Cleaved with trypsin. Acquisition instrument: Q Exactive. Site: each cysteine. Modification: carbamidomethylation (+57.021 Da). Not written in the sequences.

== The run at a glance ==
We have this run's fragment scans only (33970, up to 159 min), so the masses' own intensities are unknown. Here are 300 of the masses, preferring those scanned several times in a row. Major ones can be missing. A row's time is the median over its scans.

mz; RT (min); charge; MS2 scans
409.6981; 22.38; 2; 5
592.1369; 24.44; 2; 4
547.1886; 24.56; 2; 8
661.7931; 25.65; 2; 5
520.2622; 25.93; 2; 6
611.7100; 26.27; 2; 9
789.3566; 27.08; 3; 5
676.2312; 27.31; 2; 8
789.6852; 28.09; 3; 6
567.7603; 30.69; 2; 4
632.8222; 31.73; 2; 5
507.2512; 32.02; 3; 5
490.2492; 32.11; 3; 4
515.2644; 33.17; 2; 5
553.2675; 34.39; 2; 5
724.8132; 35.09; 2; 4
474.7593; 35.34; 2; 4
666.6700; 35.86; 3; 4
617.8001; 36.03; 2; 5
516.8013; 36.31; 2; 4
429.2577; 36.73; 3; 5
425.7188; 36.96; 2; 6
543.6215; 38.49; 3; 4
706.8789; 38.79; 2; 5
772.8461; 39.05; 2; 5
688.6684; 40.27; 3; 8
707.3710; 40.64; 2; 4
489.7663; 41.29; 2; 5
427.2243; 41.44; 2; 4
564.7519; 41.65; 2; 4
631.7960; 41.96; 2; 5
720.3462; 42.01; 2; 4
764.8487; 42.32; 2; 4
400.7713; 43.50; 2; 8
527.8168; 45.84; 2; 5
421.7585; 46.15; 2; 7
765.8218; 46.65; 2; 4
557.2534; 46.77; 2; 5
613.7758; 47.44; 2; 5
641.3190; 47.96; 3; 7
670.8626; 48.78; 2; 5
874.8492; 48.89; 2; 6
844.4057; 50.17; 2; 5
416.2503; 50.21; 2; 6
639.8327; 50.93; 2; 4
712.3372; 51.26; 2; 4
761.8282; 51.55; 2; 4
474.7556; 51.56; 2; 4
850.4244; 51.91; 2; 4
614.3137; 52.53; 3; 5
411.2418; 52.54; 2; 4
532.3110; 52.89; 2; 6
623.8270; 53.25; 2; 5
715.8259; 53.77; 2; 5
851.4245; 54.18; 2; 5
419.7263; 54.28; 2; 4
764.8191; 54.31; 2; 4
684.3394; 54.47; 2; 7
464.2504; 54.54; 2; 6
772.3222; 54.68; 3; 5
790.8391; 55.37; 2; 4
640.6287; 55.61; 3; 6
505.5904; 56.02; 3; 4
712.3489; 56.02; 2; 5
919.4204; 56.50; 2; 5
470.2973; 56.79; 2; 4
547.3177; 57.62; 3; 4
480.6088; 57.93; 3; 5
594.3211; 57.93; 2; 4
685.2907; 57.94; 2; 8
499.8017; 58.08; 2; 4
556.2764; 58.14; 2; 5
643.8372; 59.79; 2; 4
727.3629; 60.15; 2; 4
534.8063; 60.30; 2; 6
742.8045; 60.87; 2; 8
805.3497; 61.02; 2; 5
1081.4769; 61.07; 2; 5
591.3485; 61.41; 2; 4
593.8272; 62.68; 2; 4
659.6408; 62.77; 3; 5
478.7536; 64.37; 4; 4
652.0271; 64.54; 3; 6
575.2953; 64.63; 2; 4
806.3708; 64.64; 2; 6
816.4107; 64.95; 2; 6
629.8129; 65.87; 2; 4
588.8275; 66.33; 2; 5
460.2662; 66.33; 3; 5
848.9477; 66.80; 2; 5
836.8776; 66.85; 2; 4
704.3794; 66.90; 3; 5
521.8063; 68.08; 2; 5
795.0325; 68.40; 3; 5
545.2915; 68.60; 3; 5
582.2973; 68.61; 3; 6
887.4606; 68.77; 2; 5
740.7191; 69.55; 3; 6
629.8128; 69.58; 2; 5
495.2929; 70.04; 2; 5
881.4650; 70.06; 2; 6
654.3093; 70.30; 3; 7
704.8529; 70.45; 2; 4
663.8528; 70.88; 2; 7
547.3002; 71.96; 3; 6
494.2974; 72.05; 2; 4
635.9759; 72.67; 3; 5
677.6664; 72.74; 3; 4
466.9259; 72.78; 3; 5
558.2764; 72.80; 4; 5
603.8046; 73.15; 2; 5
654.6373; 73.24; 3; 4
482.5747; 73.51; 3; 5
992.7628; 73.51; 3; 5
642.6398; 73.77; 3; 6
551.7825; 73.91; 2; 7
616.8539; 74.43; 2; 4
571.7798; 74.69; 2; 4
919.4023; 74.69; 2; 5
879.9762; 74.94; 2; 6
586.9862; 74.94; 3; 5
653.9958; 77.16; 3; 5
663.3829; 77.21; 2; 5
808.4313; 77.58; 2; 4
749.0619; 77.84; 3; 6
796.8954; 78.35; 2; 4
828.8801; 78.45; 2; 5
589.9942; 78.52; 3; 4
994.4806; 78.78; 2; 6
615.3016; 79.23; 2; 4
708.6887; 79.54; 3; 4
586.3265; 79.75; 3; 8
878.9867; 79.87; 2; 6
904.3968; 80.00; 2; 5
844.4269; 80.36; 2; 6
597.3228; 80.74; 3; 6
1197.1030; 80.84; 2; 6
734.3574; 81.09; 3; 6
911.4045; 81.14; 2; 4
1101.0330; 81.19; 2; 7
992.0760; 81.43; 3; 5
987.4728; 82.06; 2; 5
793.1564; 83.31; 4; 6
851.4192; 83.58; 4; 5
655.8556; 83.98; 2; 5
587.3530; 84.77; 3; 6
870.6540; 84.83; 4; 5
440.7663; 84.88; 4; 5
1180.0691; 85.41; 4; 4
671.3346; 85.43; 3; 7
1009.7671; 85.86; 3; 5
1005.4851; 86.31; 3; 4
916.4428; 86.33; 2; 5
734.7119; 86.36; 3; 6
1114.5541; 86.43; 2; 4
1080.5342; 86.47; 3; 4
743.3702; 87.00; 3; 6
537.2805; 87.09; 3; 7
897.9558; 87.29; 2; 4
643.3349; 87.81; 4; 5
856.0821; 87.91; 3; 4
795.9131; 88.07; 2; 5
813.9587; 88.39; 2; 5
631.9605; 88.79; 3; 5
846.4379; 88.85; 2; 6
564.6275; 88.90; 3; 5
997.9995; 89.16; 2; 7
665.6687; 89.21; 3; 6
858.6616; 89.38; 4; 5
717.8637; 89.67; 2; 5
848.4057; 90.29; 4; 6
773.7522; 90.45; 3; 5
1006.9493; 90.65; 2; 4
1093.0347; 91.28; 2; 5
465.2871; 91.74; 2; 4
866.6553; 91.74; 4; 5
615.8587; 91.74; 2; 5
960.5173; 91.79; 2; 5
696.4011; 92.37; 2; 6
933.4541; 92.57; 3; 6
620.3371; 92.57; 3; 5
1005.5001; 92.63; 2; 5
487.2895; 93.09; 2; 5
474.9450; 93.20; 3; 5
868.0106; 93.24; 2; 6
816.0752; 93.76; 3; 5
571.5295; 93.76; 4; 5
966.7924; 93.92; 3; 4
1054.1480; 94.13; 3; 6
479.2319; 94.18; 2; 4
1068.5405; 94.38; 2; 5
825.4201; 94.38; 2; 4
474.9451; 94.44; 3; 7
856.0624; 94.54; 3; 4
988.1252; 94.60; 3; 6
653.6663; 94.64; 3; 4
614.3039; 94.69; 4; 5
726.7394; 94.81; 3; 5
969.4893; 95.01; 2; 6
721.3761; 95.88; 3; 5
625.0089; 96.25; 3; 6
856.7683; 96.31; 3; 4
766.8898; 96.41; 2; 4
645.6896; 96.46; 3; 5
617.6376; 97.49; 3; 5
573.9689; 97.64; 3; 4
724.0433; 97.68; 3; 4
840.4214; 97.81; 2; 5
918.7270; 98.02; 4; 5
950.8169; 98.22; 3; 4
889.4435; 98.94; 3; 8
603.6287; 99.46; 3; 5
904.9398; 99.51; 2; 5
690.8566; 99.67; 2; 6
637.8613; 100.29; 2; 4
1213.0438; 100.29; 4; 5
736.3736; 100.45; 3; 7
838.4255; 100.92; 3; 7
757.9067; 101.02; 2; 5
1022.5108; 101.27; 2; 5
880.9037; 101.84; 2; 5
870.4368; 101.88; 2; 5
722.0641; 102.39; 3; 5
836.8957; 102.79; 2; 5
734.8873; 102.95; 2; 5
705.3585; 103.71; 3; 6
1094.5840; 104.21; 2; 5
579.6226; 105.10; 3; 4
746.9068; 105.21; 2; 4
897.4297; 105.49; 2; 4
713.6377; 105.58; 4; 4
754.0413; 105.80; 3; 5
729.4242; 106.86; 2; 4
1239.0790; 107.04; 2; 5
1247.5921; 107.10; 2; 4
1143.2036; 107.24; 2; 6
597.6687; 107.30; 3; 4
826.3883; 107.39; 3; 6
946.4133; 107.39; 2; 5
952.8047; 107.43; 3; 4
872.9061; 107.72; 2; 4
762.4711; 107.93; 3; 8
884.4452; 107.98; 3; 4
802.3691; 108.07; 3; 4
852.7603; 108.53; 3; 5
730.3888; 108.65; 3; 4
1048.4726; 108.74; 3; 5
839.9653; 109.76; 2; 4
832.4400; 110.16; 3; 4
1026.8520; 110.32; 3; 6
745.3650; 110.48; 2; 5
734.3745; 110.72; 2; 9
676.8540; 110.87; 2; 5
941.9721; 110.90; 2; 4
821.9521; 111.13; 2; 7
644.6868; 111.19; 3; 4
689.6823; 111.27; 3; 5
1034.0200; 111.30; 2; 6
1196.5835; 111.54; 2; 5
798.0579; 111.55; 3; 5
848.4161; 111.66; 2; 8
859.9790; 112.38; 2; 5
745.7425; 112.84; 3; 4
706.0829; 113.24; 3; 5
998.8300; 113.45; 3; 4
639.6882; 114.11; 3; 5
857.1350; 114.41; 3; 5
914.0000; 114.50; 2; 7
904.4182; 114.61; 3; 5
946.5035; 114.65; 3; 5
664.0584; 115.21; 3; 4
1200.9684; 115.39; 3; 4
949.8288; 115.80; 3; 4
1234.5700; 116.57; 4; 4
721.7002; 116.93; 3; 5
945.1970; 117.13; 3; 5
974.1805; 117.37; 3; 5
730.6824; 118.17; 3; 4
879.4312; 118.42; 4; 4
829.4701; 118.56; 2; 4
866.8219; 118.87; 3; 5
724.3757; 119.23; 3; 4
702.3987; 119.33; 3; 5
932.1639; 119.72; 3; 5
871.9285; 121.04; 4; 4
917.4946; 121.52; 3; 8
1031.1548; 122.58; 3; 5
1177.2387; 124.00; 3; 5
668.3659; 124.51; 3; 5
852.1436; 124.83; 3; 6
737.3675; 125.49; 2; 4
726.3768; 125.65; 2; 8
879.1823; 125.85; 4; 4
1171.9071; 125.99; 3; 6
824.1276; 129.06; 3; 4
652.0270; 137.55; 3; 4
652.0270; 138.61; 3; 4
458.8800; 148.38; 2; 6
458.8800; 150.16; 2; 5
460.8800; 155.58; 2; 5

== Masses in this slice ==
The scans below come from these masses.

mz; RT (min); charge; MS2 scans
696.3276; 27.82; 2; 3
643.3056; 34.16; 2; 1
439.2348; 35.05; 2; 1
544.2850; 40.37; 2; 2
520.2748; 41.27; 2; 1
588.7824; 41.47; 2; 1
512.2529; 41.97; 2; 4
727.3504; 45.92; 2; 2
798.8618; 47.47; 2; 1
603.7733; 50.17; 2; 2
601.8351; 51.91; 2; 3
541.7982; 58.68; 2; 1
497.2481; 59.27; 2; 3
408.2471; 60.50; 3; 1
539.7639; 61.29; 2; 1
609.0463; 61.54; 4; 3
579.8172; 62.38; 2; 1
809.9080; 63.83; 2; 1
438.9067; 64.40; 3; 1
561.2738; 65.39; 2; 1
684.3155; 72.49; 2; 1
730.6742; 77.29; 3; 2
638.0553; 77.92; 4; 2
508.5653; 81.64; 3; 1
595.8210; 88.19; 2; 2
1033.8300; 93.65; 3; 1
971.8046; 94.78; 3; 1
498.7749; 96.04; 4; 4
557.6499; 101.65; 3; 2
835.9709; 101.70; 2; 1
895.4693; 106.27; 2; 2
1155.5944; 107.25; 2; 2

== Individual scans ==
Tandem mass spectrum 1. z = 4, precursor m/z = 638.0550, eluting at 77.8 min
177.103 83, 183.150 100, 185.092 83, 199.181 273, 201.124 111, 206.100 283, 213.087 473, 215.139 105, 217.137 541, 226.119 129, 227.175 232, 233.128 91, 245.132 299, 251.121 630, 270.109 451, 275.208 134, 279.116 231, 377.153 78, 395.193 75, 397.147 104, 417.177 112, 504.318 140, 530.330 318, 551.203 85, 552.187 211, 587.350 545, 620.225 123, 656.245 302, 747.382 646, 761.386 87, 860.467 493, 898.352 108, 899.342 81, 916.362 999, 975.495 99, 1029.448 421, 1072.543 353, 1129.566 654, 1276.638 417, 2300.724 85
Assignment: QMHGDSPYLIMFGPDICGPGTKK
Match confidence: very high, 99%
Peak assignments: internal-SP 185.092; internal-LI-CO 199.181; internal-PD 213.087; internal-IM-CO 217.137; internal-LI 227.175; internal-IM 245.132; internal-MF-CO 251.121; internal-GPD 270.109; y2 275.208; internal-MF 279.116; b7++ 377.153; internal-HGDS 397.147; internal-FGPD 417.177; y5 530.330; b5-H2O 551.203; b5-NH3 552.187; y6 587.350; b6 656.245; y7 747.382; y8 860.467; b8-H2O 898.352; b8-NH3 899.342; b8 916.362; y9 975.495; b9 1029.448; y10 1072.543; y11 1129.566; y12 1276.638

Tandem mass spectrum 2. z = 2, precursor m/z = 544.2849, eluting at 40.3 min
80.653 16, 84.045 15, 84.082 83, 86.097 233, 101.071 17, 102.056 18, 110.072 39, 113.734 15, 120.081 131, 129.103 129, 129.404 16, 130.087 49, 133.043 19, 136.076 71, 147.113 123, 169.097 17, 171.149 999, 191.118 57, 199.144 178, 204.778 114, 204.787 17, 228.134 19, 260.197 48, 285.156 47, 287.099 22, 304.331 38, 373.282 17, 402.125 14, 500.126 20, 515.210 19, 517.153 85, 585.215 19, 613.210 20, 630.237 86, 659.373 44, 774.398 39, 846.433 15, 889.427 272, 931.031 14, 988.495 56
Assignment: VVDDDGNIIK
Match confidence: very high, 99%
Peak assignments: Imm-K-NH3 84.082; Imm-L/I 86.097; y1-H2O 129.103; y1-NH3 130.087; y1 147.113; a2 171.149; b2 199.144; internal-NI 228.134; y2 260.197; internal-GNI 285.156; internal-DGN 287.099; y3 373.282; internal-DDGN 402.125; y6 659.373; y7 774.398; y8 889.427; y9 988.495

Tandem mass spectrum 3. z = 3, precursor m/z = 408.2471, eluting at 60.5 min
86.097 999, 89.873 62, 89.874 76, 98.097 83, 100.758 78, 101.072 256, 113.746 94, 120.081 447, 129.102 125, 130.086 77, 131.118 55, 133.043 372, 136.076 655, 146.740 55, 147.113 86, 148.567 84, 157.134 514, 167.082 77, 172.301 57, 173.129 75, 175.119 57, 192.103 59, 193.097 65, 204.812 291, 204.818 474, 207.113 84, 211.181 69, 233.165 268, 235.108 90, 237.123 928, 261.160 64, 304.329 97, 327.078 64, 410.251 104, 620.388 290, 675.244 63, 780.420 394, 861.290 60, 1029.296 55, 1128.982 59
Assignment: no peptide assigned

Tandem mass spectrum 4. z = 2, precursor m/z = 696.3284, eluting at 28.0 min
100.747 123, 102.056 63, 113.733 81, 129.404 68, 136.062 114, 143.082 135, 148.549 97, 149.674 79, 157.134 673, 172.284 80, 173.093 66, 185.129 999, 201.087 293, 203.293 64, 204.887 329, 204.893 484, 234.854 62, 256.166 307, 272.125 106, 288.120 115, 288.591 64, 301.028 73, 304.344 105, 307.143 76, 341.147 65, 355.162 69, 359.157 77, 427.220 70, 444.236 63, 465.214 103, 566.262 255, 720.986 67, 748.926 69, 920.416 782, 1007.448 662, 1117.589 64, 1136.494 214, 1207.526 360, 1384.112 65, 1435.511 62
Assignment: IAAESPEQTGTCK
Match confidence: very high, 99%
Peak assignments: Imm-E 102.056; internal-AA 143.082; a2 157.134; internal-AE-CO 173.093; b2 185.129; internal-AE 201.087; b3 256.166; internal-AAE 272.125; internal-AES 288.120; y2 307.143; internal-EQT-H2O 341.147; internal-PEQ 355.162; internal-EQT 359.157; y4 465.214; y5 566.262; y8 920.416; y9 1007.448; y10 1136.494; y11 1207.526

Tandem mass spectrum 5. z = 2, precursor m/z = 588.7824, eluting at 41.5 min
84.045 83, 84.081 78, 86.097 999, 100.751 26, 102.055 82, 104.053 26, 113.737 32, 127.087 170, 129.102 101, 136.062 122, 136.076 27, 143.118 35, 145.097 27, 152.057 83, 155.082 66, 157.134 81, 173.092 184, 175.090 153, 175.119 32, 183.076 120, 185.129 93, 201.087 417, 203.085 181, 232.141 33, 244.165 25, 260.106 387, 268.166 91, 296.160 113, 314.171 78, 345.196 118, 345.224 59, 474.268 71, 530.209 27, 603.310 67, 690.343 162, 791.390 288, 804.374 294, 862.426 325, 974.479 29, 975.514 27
Assignment: AMGLPTSDEQK
Match confidence: very low, 30%
Peak assignments: Imm-E-H2O 84.045; Imm-K-NH3 84.081; Imm-L/I 86.097; Imm-E 102.055; Imm-M 104.053; y1-H2O 129.102; a2 175.090; b2 203.085; b3 260.106; internal-GLP 268.166; internal-PTSDE 530.209; y7 804.374; y9 974.479
Likely also present: EAIATSEELGR (2+, m/z 588.30): y1 175.119; b2 201.087; y2 232.141; b3 314.171; y3 345.224; y4 474.268; y5 603.310; y6 690.343; y7 791.390; y8 862.426; y9 975.514

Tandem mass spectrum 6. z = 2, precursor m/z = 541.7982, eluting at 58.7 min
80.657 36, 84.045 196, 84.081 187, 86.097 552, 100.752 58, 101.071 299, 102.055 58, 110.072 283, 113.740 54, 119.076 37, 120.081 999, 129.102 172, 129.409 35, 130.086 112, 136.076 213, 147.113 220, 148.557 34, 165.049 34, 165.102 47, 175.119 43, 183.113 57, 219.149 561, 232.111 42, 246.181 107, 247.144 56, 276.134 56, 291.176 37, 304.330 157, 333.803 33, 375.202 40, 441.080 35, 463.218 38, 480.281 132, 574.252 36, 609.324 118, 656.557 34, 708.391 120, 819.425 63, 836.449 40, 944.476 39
Assignment: VFQVEYAVK
Match confidence: very high, 99%
Peak assignments: Imm-E-H2O 84.045; Imm-K-NH3 84.081; Imm-Q 101.071; Imm-E 102.055; Imm-F 120.081; y1-H2O 129.102; y1-NH3 130.086; Imm-Y 136.076; y1 147.113; a2 219.149; y2 246.181; b2 247.144; internal-FQ 276.134; b3 375.202; internal-VEYA 463.218; y4 480.281; y5 609.324; y6 708.391; y7-NH3 819.425; y7 836.449

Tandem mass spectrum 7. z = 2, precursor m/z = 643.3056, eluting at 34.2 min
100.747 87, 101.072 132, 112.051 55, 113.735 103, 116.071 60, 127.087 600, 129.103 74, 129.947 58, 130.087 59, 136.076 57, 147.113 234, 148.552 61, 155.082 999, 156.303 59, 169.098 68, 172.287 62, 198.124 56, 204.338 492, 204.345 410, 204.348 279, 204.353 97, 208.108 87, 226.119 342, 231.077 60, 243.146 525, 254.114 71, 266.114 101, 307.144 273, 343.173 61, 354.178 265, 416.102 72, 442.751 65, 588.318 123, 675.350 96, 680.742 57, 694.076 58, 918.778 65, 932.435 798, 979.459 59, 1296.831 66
Assignment: GPAQPCSPAICK
Match confidence: very high, 99%
Peak assignments: Imm-Q 101.072; a2 127.087; y1-H2O 129.103; y1-NH3 130.087; y1 147.113; b2 155.082; internal-PA 169.098; a3 198.124; b3-H2O 208.108; b3 226.119; y2 307.144; b4 354.178; y5 588.318; y6 675.350; y8 932.435

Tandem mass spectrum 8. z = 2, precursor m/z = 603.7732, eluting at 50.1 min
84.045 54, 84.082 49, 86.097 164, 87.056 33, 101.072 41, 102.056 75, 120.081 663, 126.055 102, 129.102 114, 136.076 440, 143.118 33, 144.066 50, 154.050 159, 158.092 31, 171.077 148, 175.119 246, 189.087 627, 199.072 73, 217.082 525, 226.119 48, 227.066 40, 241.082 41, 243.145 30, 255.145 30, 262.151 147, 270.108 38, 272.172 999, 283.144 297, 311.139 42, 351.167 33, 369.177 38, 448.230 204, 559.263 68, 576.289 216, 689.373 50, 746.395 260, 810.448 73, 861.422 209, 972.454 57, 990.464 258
Assignment: SEEDGLQWSR
Match confidence: very high, 99%
Peak assignments: Imm-E-H2O 84.045; Imm-L/I 86.097; Imm-Q 101.072; Imm-E 102.056; y1-NH3 158.092; y1 175.119; a2 189.087; b2-H2O 199.072; b2 217.082; y2 262.151; y3 448.230; y4-NH3 559.263; y4 576.289; y5 689.373; y6 746.395; y7 861.422; y8-H2O 972.454; y8 990.464

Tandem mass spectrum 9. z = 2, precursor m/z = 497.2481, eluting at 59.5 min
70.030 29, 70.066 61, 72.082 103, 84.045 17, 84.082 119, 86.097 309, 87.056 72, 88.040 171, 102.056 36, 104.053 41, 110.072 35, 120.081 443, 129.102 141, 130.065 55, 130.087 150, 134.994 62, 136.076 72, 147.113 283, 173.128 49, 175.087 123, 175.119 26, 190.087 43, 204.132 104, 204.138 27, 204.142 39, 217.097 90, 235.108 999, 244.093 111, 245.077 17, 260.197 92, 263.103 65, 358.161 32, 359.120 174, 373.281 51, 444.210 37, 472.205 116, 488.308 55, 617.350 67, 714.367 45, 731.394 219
Assignment: DFNEDLIK
Match confidence: very high, 99%
Peak assignments: Imm-E-H2O 84.045; Imm-K-NH3 84.082; Imm-L/I 86.097; Imm-N 87.056; a1 88.040; Imm-E 102.056; Imm-F 120.081; y1-H2O 129.102; y1-NH3 130.087; y1 147.113; a2 235.108; internal-NE 244.093; internal-ED 245.077; y2 260.197; b2 263.103; internal-EDL 358.161; internal-NED 359.120; y3 373.281; internal-NEDL 472.205; y4 488.308; y5 617.350; y6-NH3 714.367; y6 731.394

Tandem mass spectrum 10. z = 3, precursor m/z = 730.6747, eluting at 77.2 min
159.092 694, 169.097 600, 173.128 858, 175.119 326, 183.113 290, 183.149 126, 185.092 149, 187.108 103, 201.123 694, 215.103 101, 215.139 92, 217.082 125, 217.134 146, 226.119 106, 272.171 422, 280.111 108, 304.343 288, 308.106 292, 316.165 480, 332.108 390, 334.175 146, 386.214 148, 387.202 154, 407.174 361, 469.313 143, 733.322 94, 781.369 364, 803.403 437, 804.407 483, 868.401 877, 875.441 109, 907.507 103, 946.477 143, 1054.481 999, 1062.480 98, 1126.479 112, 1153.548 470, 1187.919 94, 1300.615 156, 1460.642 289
Assignment: VTTDDVVCFVWSGSNHNPR
Match confidence: very high, 99%
Peak assignments: Imm-W 159.092; a2 173.128; y1 175.119; b2-H2O 183.113; internal-DV-CO 187.108; b2 201.123; internal-DV 215.103; internal-TD 217.082; y2 272.171; internal-CF-CO 280.111; internal-CF 308.106; internal-TDD 332.108; y3 386.214; internal-VCF 407.174; y7 781.369; y8 868.401; y9 1054.481; y10 1153.548; y11 1300.615; y12 1460.642

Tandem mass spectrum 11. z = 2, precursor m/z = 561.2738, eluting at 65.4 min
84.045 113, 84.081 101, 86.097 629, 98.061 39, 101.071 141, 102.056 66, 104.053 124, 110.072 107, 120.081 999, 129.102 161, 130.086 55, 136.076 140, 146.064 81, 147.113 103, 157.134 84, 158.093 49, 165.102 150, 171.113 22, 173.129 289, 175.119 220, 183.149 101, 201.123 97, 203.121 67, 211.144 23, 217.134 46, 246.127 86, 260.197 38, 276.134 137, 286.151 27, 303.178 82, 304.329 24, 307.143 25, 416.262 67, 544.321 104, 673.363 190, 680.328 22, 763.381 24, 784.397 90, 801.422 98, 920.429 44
Assignment: [+42.0106]-MFQEQIQR
Match confidence: very high, 99%
Peak assignments: Imm-E-H2O 84.045; Imm-L/I 86.097; Imm-Q 101.071; Imm-E 102.056; Imm-M 104.053; Imm-F 120.081; a1 146.064; y1-NH3 158.093; y1 175.119; internal-FQ 276.134; y2-NH3 286.151; y2 303.178; y3 416.262; y4 544.321; y5 673.363; y6-NH3 784.397; y6 801.422

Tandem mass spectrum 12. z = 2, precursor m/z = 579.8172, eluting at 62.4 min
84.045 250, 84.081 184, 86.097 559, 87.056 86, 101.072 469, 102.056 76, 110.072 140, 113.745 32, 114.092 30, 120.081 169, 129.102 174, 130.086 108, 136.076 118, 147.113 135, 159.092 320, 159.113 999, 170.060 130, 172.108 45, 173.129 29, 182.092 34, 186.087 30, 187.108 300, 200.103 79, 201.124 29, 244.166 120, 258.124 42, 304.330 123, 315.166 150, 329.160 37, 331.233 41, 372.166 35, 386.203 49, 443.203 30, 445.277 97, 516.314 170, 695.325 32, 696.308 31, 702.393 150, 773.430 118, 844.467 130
Assignment: SVQAAWANAIK
Match confidence: very high, 99%
Peak assignments: Imm-Q-NH3 84.045; Imm-K-NH3 84.081; Imm-L/I 86.097; Imm-N 87.056; Imm-Q 101.072; y1-H2O 129.102; y1-NH3 130.086; y1 147.113; Imm-W 159.092; a2 159.113; internal-QA-CO 172.108; internal-AN 186.087; b2 187.108; internal-QA 200.103; internal-AW 258.124; b3 315.166; internal-AAW 329.160; y3 331.233; internal-WAN 372.166; b4 386.203; internal-AWAN 443.203; y4 445.277; y5 516.314; y6 702.393; y7 773.430; y8 844.467

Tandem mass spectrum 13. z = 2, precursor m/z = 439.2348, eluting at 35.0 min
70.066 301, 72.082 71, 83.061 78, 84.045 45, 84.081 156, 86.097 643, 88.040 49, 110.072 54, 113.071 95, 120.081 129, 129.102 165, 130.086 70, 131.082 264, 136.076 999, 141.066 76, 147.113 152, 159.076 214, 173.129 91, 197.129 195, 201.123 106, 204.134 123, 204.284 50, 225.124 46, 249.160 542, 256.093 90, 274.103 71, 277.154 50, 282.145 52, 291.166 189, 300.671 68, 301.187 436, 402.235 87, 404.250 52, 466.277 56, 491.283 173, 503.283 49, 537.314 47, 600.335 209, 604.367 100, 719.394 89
Assignment: ASDLSLSGK
Match confidence: very high, 99%
Peak assignments: Imm-K-NH3 84.081; Imm-L/I 86.097; Imm-D 88.040; y1-H2O 129.102; y1-NH3 130.086; a2 131.082; b2-H2O 141.066; y1 147.113; b2 159.076; y2 204.134; b3-H2O 256.093; b3 274.103; y3 291.166; y4 404.250; y5 491.283; y6 604.367; y7 719.394

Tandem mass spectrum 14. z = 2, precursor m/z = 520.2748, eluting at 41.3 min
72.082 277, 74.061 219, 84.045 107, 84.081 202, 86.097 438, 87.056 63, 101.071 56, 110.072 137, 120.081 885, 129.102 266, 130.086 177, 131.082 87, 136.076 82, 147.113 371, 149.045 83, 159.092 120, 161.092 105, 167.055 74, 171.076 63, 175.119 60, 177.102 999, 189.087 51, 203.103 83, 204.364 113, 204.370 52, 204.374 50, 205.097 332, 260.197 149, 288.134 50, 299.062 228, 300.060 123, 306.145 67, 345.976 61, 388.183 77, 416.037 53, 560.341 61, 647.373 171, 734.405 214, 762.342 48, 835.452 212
Assignment: GFTSSSNVIK
Match confidence: very high, 99%
Peak assignments: Imm-V 72.082; Imm-T 74.061; Imm-K-NH3 84.081; Imm-L/I 86.097; Imm-N 87.056; Imm-F 120.081; y1-H2O 129.102; y1-NH3 130.086; y1 147.113; internal-TS-CO 161.092; internal-TS-H2O 171.076; a2 177.102; internal-TS 189.087; b2 205.097; y2 260.197; b3-H2O 288.134; b3 306.145; internal-SSNV 388.183; y5 560.341; y6 647.373; y7 734.405; b8-H2O 762.342; y8 835.452

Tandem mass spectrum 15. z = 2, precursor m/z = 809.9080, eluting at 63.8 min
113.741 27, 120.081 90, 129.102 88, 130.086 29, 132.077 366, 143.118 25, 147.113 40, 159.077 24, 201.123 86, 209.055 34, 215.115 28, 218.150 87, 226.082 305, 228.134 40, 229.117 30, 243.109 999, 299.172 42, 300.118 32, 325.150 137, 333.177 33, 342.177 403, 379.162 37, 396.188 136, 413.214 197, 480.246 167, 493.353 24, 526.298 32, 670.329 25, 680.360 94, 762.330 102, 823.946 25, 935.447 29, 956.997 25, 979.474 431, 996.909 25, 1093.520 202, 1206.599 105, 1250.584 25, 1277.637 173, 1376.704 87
Assignment: NQVALNPSN[+0.9840]TVFDAK
Match confidence: high, 95%
Peak assignments: Imm-F 120.081; y1-H2O 129.102; y1-NH3 130.086; y1 147.113; y2-NH3 201.123; a2 215.115; y2 218.150; b2-NH3 226.082; internal-QV 228.134; b2 243.109; internal-QVA 299.172; internal-PSN[+0.9840] 300.118; b3-NH3 325.150; y3 333.177; b3 342.177; b4-NH3 396.188; b4 413.214; y4 480.246; b5 526.298; y6 680.360; y9 979.474; y10 1093.520; y11 1206.599; y12 1277.637; y13 1376.704

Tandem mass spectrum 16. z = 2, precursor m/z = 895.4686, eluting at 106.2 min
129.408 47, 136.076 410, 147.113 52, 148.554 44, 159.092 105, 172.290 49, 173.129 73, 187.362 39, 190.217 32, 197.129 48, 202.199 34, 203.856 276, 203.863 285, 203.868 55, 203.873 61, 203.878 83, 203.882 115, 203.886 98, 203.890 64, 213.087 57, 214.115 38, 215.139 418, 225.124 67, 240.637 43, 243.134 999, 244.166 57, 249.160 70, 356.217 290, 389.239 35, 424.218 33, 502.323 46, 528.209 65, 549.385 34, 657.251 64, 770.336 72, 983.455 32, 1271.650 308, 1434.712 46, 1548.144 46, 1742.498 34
Assignment: ELLYPDWEELLLEK
Match confidence: moderate, 80%
Peak assignments: Imm-Y 136.076; y1 147.113; Imm-W 159.092; internal-PD 213.087; a2 215.139; b2-H2O 225.124; b2 243.134; b3 356.217; y3 389.239; y4 502.323; internal-PDWE 528.209; internal-PDWEE 657.251; internal-PDWEEL 770.336; y10 1271.650; y11 1434.712

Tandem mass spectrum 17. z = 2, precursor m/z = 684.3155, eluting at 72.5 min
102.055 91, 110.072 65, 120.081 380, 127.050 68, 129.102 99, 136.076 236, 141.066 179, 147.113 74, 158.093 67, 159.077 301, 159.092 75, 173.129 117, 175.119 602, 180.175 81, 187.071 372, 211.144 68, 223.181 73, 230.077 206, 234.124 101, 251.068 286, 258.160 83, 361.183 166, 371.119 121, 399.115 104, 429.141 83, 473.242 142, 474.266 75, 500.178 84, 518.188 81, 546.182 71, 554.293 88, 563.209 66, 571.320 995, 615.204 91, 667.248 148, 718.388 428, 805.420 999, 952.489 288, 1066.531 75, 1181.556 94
Assignment: GEDNFSFPLADR
Match confidence: very high, 99%
Peak assignments: Imm-E 102.055; Imm-F 120.081; y1-NH3 158.093; a2 159.077; y1 175.119; b2 187.071; internal-PL 211.144; internal-DN 230.077; y3 361.183; b4-NH3 399.115; y4 474.266; b5-NH3 546.182; y5-NH3 554.293; b5 563.209; y5 571.320; y6 718.388; y7 805.420; y8 952.489; y9 1066.531; y10 1181.556

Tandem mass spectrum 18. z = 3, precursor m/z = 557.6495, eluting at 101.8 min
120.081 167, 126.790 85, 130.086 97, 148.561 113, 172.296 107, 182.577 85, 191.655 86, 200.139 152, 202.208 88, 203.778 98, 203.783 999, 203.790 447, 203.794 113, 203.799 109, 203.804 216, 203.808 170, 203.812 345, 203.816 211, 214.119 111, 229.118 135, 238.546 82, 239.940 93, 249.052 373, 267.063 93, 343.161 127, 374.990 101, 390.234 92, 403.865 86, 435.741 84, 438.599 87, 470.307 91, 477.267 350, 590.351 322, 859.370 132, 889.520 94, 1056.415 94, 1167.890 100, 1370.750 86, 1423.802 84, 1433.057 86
Assignment: VNEIVEVANIISTAAK
Match confidence: high, 90%
Peak assignments: y1-NH3 130.086; y2-H2O 200.139; b2 214.119; b3 343.161; y4 390.234; y5 477.267; y6 590.351

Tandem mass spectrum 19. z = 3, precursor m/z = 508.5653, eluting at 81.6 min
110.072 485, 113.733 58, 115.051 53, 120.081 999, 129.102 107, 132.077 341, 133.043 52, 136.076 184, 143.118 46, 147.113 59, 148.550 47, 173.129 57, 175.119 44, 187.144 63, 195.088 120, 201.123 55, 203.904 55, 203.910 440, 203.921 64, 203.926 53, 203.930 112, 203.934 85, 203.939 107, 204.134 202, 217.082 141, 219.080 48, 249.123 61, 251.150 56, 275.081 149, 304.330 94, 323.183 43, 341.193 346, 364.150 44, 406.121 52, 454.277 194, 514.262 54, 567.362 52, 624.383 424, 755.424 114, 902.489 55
Assignment: NCMSEFMGLIHGK
Match confidence: very high, 99%
Peak assignments: Imm-H 110.072; Imm-F 120.081; y1-H2O 129.102; Imm-C(cam) 133.043; y1 147.113; internal-HG 195.088; y2 204.134; internal-SE 217.082; internal-MS 219.080; internal-IH 251.150; b2 275.081; y3-H2O 323.183; y3 341.193; internal-SEF 364.150; b3 406.121; y4 454.277; y5 567.362; y6 624.383; y7 755.424; y8 902.489

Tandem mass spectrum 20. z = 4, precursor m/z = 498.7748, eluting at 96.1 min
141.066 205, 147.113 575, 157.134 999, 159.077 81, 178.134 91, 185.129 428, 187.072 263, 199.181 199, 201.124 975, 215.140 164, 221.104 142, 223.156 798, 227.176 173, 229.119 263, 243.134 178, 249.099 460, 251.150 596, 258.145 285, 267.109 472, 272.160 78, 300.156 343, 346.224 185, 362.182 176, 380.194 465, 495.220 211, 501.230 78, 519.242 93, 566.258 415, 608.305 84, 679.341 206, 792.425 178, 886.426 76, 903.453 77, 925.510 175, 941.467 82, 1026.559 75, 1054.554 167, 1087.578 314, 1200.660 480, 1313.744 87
Assignment: IADLEHILALLRDENEK
Match confidence: very high, 99%
Peak assignments: y1 147.113; a2 157.134; b2 185.129; y2-H2O 258.145; a3 272.160; b3 300.156; internal-LEH-H2O 362.182; internal-LEH 380.194; internal-DLEH 495.220; y4-H2O 501.230; y4 519.242; b6 679.341; b7 792.425; y7-NH3 886.426; y7 903.453; y9 1087.578; y10 1200.660; y11 1313.744

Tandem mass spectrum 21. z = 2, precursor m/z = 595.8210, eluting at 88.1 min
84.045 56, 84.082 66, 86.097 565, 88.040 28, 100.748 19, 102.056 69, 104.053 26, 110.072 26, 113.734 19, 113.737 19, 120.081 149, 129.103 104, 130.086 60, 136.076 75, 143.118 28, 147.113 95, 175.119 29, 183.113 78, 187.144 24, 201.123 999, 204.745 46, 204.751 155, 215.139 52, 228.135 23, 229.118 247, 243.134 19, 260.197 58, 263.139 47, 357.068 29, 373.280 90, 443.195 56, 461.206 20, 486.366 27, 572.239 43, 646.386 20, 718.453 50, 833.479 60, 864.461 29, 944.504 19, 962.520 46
Assignment: DLEDMTILLK
Match confidence: very high, 99%
Peak assignments: Imm-E-H2O 84.045; Imm-K-NH3 84.082; Imm-L/I 86.097; a1 88.040; Imm-E 102.056; Imm-M 104.053; y1-H2O 129.103; y1-NH3 130.086; y1 147.113; internal-TI-CO 187.144; a2 201.123; internal-TI 215.139; b2 229.118; internal-LE 243.134; y2 260.197; y3 373.280; internal-DMTI 461.206; y4 486.366; y6 718.453; y7 833.479; y8-H2O 944.504; y8 962.520

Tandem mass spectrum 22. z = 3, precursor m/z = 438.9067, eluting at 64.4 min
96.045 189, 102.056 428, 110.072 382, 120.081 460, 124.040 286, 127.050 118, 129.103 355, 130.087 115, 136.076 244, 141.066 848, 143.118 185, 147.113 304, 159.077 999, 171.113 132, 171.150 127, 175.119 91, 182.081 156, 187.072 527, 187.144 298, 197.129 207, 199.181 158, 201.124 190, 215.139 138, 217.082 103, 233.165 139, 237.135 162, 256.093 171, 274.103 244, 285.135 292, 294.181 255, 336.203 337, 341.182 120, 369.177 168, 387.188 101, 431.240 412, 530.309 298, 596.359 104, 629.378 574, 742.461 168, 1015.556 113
Assignment: GEIGDTIVVHFK
Match confidence: very high, 99%
Peak assignments: Imm-E 102.056; Imm-H 110.072; Imm-F 120.081; y1-H2O 129.103; y1-NH3 130.087; internal-IG-CO 143.118; y1 147.113; a2 159.077; internal-IG 171.113; b2 187.072; internal-TI-CO 187.144; internal-TI-H2O 197.129; internal-TI 215.139; internal-DT 217.082; internal-VH 237.135; internal-GDT-H2O 256.093; internal-GDT 274.103; internal-HF 285.135; y2 294.181; internal-VVH 336.203; internal-IGDT 387.188; y3 431.240; y4 530.309; y5 629.378; y6 742.461; y9 1015.556

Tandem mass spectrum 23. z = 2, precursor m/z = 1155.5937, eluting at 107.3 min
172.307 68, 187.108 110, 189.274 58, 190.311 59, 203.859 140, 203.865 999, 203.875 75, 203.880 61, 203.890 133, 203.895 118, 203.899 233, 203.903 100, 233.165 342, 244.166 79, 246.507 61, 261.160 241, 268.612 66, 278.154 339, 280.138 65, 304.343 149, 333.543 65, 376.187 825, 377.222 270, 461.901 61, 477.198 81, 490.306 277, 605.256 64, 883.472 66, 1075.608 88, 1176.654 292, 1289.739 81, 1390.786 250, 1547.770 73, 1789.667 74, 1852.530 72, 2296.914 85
Assignment: no reliable match

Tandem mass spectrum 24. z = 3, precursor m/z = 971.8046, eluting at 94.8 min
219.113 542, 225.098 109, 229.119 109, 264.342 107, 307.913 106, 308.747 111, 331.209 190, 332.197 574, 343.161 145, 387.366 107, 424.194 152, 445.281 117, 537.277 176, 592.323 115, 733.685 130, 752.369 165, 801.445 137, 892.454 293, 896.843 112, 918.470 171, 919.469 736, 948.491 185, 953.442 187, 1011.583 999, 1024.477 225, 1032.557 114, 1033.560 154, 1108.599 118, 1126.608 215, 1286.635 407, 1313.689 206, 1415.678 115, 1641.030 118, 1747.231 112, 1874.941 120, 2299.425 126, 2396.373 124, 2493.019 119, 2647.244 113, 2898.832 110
Assignment: SHQALQSPVCSYNEWDPLEEVIVGR
Match confidence: high, 90%
Peak assignments: b2 225.098; y3 331.209; b4 424.194; b5 537.277; b7 752.369; y7 801.445; b9 948.491; y9 1011.583; y17-NH3++ 1024.477; y10-H2O 1108.599; y10 1126.608

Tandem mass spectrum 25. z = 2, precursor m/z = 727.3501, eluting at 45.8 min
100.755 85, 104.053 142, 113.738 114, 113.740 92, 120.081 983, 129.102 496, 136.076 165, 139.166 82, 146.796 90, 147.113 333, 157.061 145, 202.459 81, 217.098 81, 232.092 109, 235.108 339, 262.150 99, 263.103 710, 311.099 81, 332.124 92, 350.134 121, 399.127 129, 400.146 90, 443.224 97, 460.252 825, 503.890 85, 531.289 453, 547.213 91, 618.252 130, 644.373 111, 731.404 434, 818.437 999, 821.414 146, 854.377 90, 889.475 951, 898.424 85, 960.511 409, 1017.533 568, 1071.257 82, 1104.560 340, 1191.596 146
Assignment: FDSSGAASSLAPTSR
Match confidence: very high, 99%
Peak assignments: Imm-F 120.081; internal-SSG 232.092; a2 235.108; y2 262.150; b2 263.103; b3-H2O 332.124; b3 350.134; y4-NH3 443.224; y4 460.252; y5 531.289; b6-H2O 547.213; b7-H2O 618.252; y6 644.373; y7 731.404; y8 818.437; y9 889.475; y10 960.511; y11 1017.533; y12 1104.560; y13 1191.596

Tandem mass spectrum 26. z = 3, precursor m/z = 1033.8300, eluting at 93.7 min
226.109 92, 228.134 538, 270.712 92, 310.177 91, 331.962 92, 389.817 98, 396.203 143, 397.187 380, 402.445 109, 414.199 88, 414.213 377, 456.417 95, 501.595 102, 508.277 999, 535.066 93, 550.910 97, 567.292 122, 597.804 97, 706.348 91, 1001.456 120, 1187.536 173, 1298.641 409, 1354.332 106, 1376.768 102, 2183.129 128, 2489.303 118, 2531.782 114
Assignment: QVWIGLQYESGPKDFYWSDGSFPTYK with an M+1 precursor
Match confidence: low, 60%
Peak assignments: b2 228.134; y2 310.177; b3-H2O 396.203; b3-NH3 397.187; b3 414.213; y4 508.277; b5-NH3 567.292; y9 1001.456; y10 1187.536

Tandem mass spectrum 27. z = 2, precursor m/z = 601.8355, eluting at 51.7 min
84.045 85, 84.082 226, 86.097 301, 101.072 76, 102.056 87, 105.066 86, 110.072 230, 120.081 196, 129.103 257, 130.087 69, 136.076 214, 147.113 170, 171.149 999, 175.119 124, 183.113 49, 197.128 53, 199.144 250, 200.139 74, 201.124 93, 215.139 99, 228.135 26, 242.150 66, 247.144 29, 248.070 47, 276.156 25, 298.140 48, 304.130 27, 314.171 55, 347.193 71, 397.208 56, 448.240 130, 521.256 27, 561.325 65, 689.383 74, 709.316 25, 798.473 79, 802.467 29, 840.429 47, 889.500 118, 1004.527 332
Assignment: VVDSLQLTAEK
Match confidence: very high, 99%
Peak assignments: Imm-E-H2O 84.045; Imm-K-NH3 84.082; Imm-L/I 86.097; Imm-Q 101.072; Imm-E 102.056; y1-H2O 129.103; y1-NH3 130.087; y1 147.113; a2 171.149; internal-SL-H2O 183.113; internal-LT-H2O 197.128; b2 199.144; internal-SL 201.124; internal-LT 215.139; internal-LQ 242.150; y2 276.156; b3 314.171; y3 347.193; y4 448.240; y5 561.325; y6 689.383; y7 802.467; y8 889.500; y9 1004.527

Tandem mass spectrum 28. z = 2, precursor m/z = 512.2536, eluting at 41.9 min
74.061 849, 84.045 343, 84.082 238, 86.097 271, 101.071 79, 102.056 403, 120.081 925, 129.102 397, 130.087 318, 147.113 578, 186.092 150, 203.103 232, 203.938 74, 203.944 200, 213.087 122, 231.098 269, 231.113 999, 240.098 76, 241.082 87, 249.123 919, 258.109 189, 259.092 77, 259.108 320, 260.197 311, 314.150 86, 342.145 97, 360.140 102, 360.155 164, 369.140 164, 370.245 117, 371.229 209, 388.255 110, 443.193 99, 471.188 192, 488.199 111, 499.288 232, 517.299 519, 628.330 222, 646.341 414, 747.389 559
Assignment: EFTEEQLK
Match confidence: very high, 99%
Peak assignments: Imm-T 74.061; Imm-E-H2O 84.045; Imm-K-NH3 84.082; Imm-L/I 86.097; Imm-Q 101.071; a1 102.056; Imm-F 120.081; y1-H2O 129.102; y1-NH3 130.087; y1 147.113; internal-TE-CO 203.103; internal-TE-H2O 213.087; internal-TE 231.098; internal-EQ-H2O 240.098; internal-EE-H2O 241.082; a2 249.123; internal-EQ 258.109; internal-EE 259.092; b2-H2O 259.108; y2 260.197; internal-TEE 360.140; b3-H2O 360.155; y3-H2O 370.245; y3-NH3 371.229; y3 388.255; internal-TEEQ 488.199; y4-H2O 499.288; y4 517.299; y5-H2O 628.330; y5 646.341; y6 747.389

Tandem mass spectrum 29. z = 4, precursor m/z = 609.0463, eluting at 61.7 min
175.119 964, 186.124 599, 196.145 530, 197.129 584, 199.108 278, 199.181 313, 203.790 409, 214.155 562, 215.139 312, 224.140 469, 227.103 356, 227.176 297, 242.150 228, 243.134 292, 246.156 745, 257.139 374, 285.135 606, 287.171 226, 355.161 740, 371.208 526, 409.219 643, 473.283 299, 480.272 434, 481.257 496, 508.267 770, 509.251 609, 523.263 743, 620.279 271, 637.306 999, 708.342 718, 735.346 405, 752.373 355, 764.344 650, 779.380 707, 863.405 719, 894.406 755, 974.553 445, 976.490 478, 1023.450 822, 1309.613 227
Assignment: not identified

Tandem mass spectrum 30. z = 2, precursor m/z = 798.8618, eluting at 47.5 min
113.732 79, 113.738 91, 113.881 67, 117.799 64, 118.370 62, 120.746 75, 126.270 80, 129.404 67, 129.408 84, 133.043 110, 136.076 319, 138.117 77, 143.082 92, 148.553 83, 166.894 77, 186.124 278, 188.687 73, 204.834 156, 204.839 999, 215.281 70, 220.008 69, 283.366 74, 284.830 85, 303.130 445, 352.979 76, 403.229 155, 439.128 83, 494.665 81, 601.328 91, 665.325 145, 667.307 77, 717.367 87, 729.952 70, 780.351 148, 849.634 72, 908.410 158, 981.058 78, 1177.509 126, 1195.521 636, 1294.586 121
Assignment: TSNVGTEQDFDVER
Match confidence: high, 90%
Peak assignments: b3 303.130; y3 403.229; y5 665.325; y6 780.351; y7 908.410; y10-H2O 1177.509; y10 1195.521; y11 1294.586

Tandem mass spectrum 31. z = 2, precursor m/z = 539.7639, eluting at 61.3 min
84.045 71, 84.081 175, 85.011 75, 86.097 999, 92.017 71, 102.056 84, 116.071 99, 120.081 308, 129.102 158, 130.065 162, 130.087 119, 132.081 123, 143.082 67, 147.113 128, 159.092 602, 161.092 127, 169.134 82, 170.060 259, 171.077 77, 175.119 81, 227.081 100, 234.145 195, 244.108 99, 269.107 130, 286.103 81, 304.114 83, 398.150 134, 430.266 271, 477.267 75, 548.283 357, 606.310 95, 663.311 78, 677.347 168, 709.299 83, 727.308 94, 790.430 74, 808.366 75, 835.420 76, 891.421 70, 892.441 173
Assignment: WGFEEPVSK
Match confidence: very high, 99%
Peak assignments: Imm-E-H2O 84.045; Imm-K-NH3 84.081; Imm-E 102.056; Imm-F 120.081; y1-H2O 129.102; y1-NH3 130.087; y1 147.113; Imm-W 159.092; y2 234.145; b2 244.108; y4 430.266; y7 835.420; y8 892.441

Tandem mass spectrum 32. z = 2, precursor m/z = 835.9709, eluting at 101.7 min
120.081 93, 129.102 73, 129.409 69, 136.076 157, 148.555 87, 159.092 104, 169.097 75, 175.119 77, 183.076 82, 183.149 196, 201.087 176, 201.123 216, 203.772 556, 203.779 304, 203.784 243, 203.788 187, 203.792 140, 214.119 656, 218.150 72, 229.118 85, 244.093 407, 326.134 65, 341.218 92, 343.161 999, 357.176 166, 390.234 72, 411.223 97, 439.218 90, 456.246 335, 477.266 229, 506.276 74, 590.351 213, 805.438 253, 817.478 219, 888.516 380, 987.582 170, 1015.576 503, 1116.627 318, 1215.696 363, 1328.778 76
Same neutral mass as scan 18, in a different charge state and at about the same time. The peaks in common include that scan's b2, b3, y4, y5 and y6.
Assignment: VNEIVEVANIISTAAK
Match confidence: very high, 99%
Peak assignments: y1-H2O 129.102; y2-NH3 201.123; b2 214.119; y2 218.150; internal-VE 229.118; internal-NE 244.093; b3-NH3 326.134; internal-NII 341.218; b3 343.161; internal-NEI 357.176; y4 390.234; b4-NH3 439.218; b4 456.246; y5 477.266; y6 590.351; y8 817.478; y9 888.516; y10 987.582; y11 1116.627; y12 1215.696; y13 1328.778

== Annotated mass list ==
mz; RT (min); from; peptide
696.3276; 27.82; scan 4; IAAESPEQTGTCK
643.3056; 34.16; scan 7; GPAQPCSPAICK
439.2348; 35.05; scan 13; ASDLSLSGK
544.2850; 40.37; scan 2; VVDDDGNIIK
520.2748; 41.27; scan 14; GFTSSSNVIK
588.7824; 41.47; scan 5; AMGLPTSDEQK (only a guess)
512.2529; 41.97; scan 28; EFTEEQLK
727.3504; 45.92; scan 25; FDSSGAASSLAPTSR
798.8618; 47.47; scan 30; TSNVGTEQDFDVER
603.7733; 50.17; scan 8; SEEDGLQWSR
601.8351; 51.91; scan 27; VVDSLQLTAEK
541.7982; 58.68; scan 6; VFQVEYAVK
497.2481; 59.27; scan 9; DFNEDLIK
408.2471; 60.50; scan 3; not assigned
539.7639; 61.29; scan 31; WGFEEPVSK
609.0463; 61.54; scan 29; not assigned
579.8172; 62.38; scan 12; SVQAAWANAIK
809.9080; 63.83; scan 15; NQVALNPSN[+0.9840]TVFDAK
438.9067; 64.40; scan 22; GEIGDTIVVHFK
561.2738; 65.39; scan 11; [+42.0106]-MFQEQIQR
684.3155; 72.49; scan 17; GEDNFSFPLADR
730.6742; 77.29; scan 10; VTTDDVVCFVWSGSNHNPR
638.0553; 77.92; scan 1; QMHGDSPYLIMFGPDICGPGTKK
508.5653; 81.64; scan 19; NCMSEFMGLIHGK
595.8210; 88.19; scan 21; DLEDMTILLK
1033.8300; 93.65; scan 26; QVWIGLQYESGPKDFYWSDGSFPTYK with an M+1 precursor (uncertain)
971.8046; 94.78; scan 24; SHQALQSPVCSYNEWDPLEEVIVGR
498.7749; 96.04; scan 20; IADLEHILALLRDENEK
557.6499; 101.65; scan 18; VNEIVEVANIISTAAK
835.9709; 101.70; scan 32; VNEIVEVANIISTAAK
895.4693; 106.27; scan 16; ELLYPDWEELLLEK (uncertain)
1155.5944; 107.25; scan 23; not assigned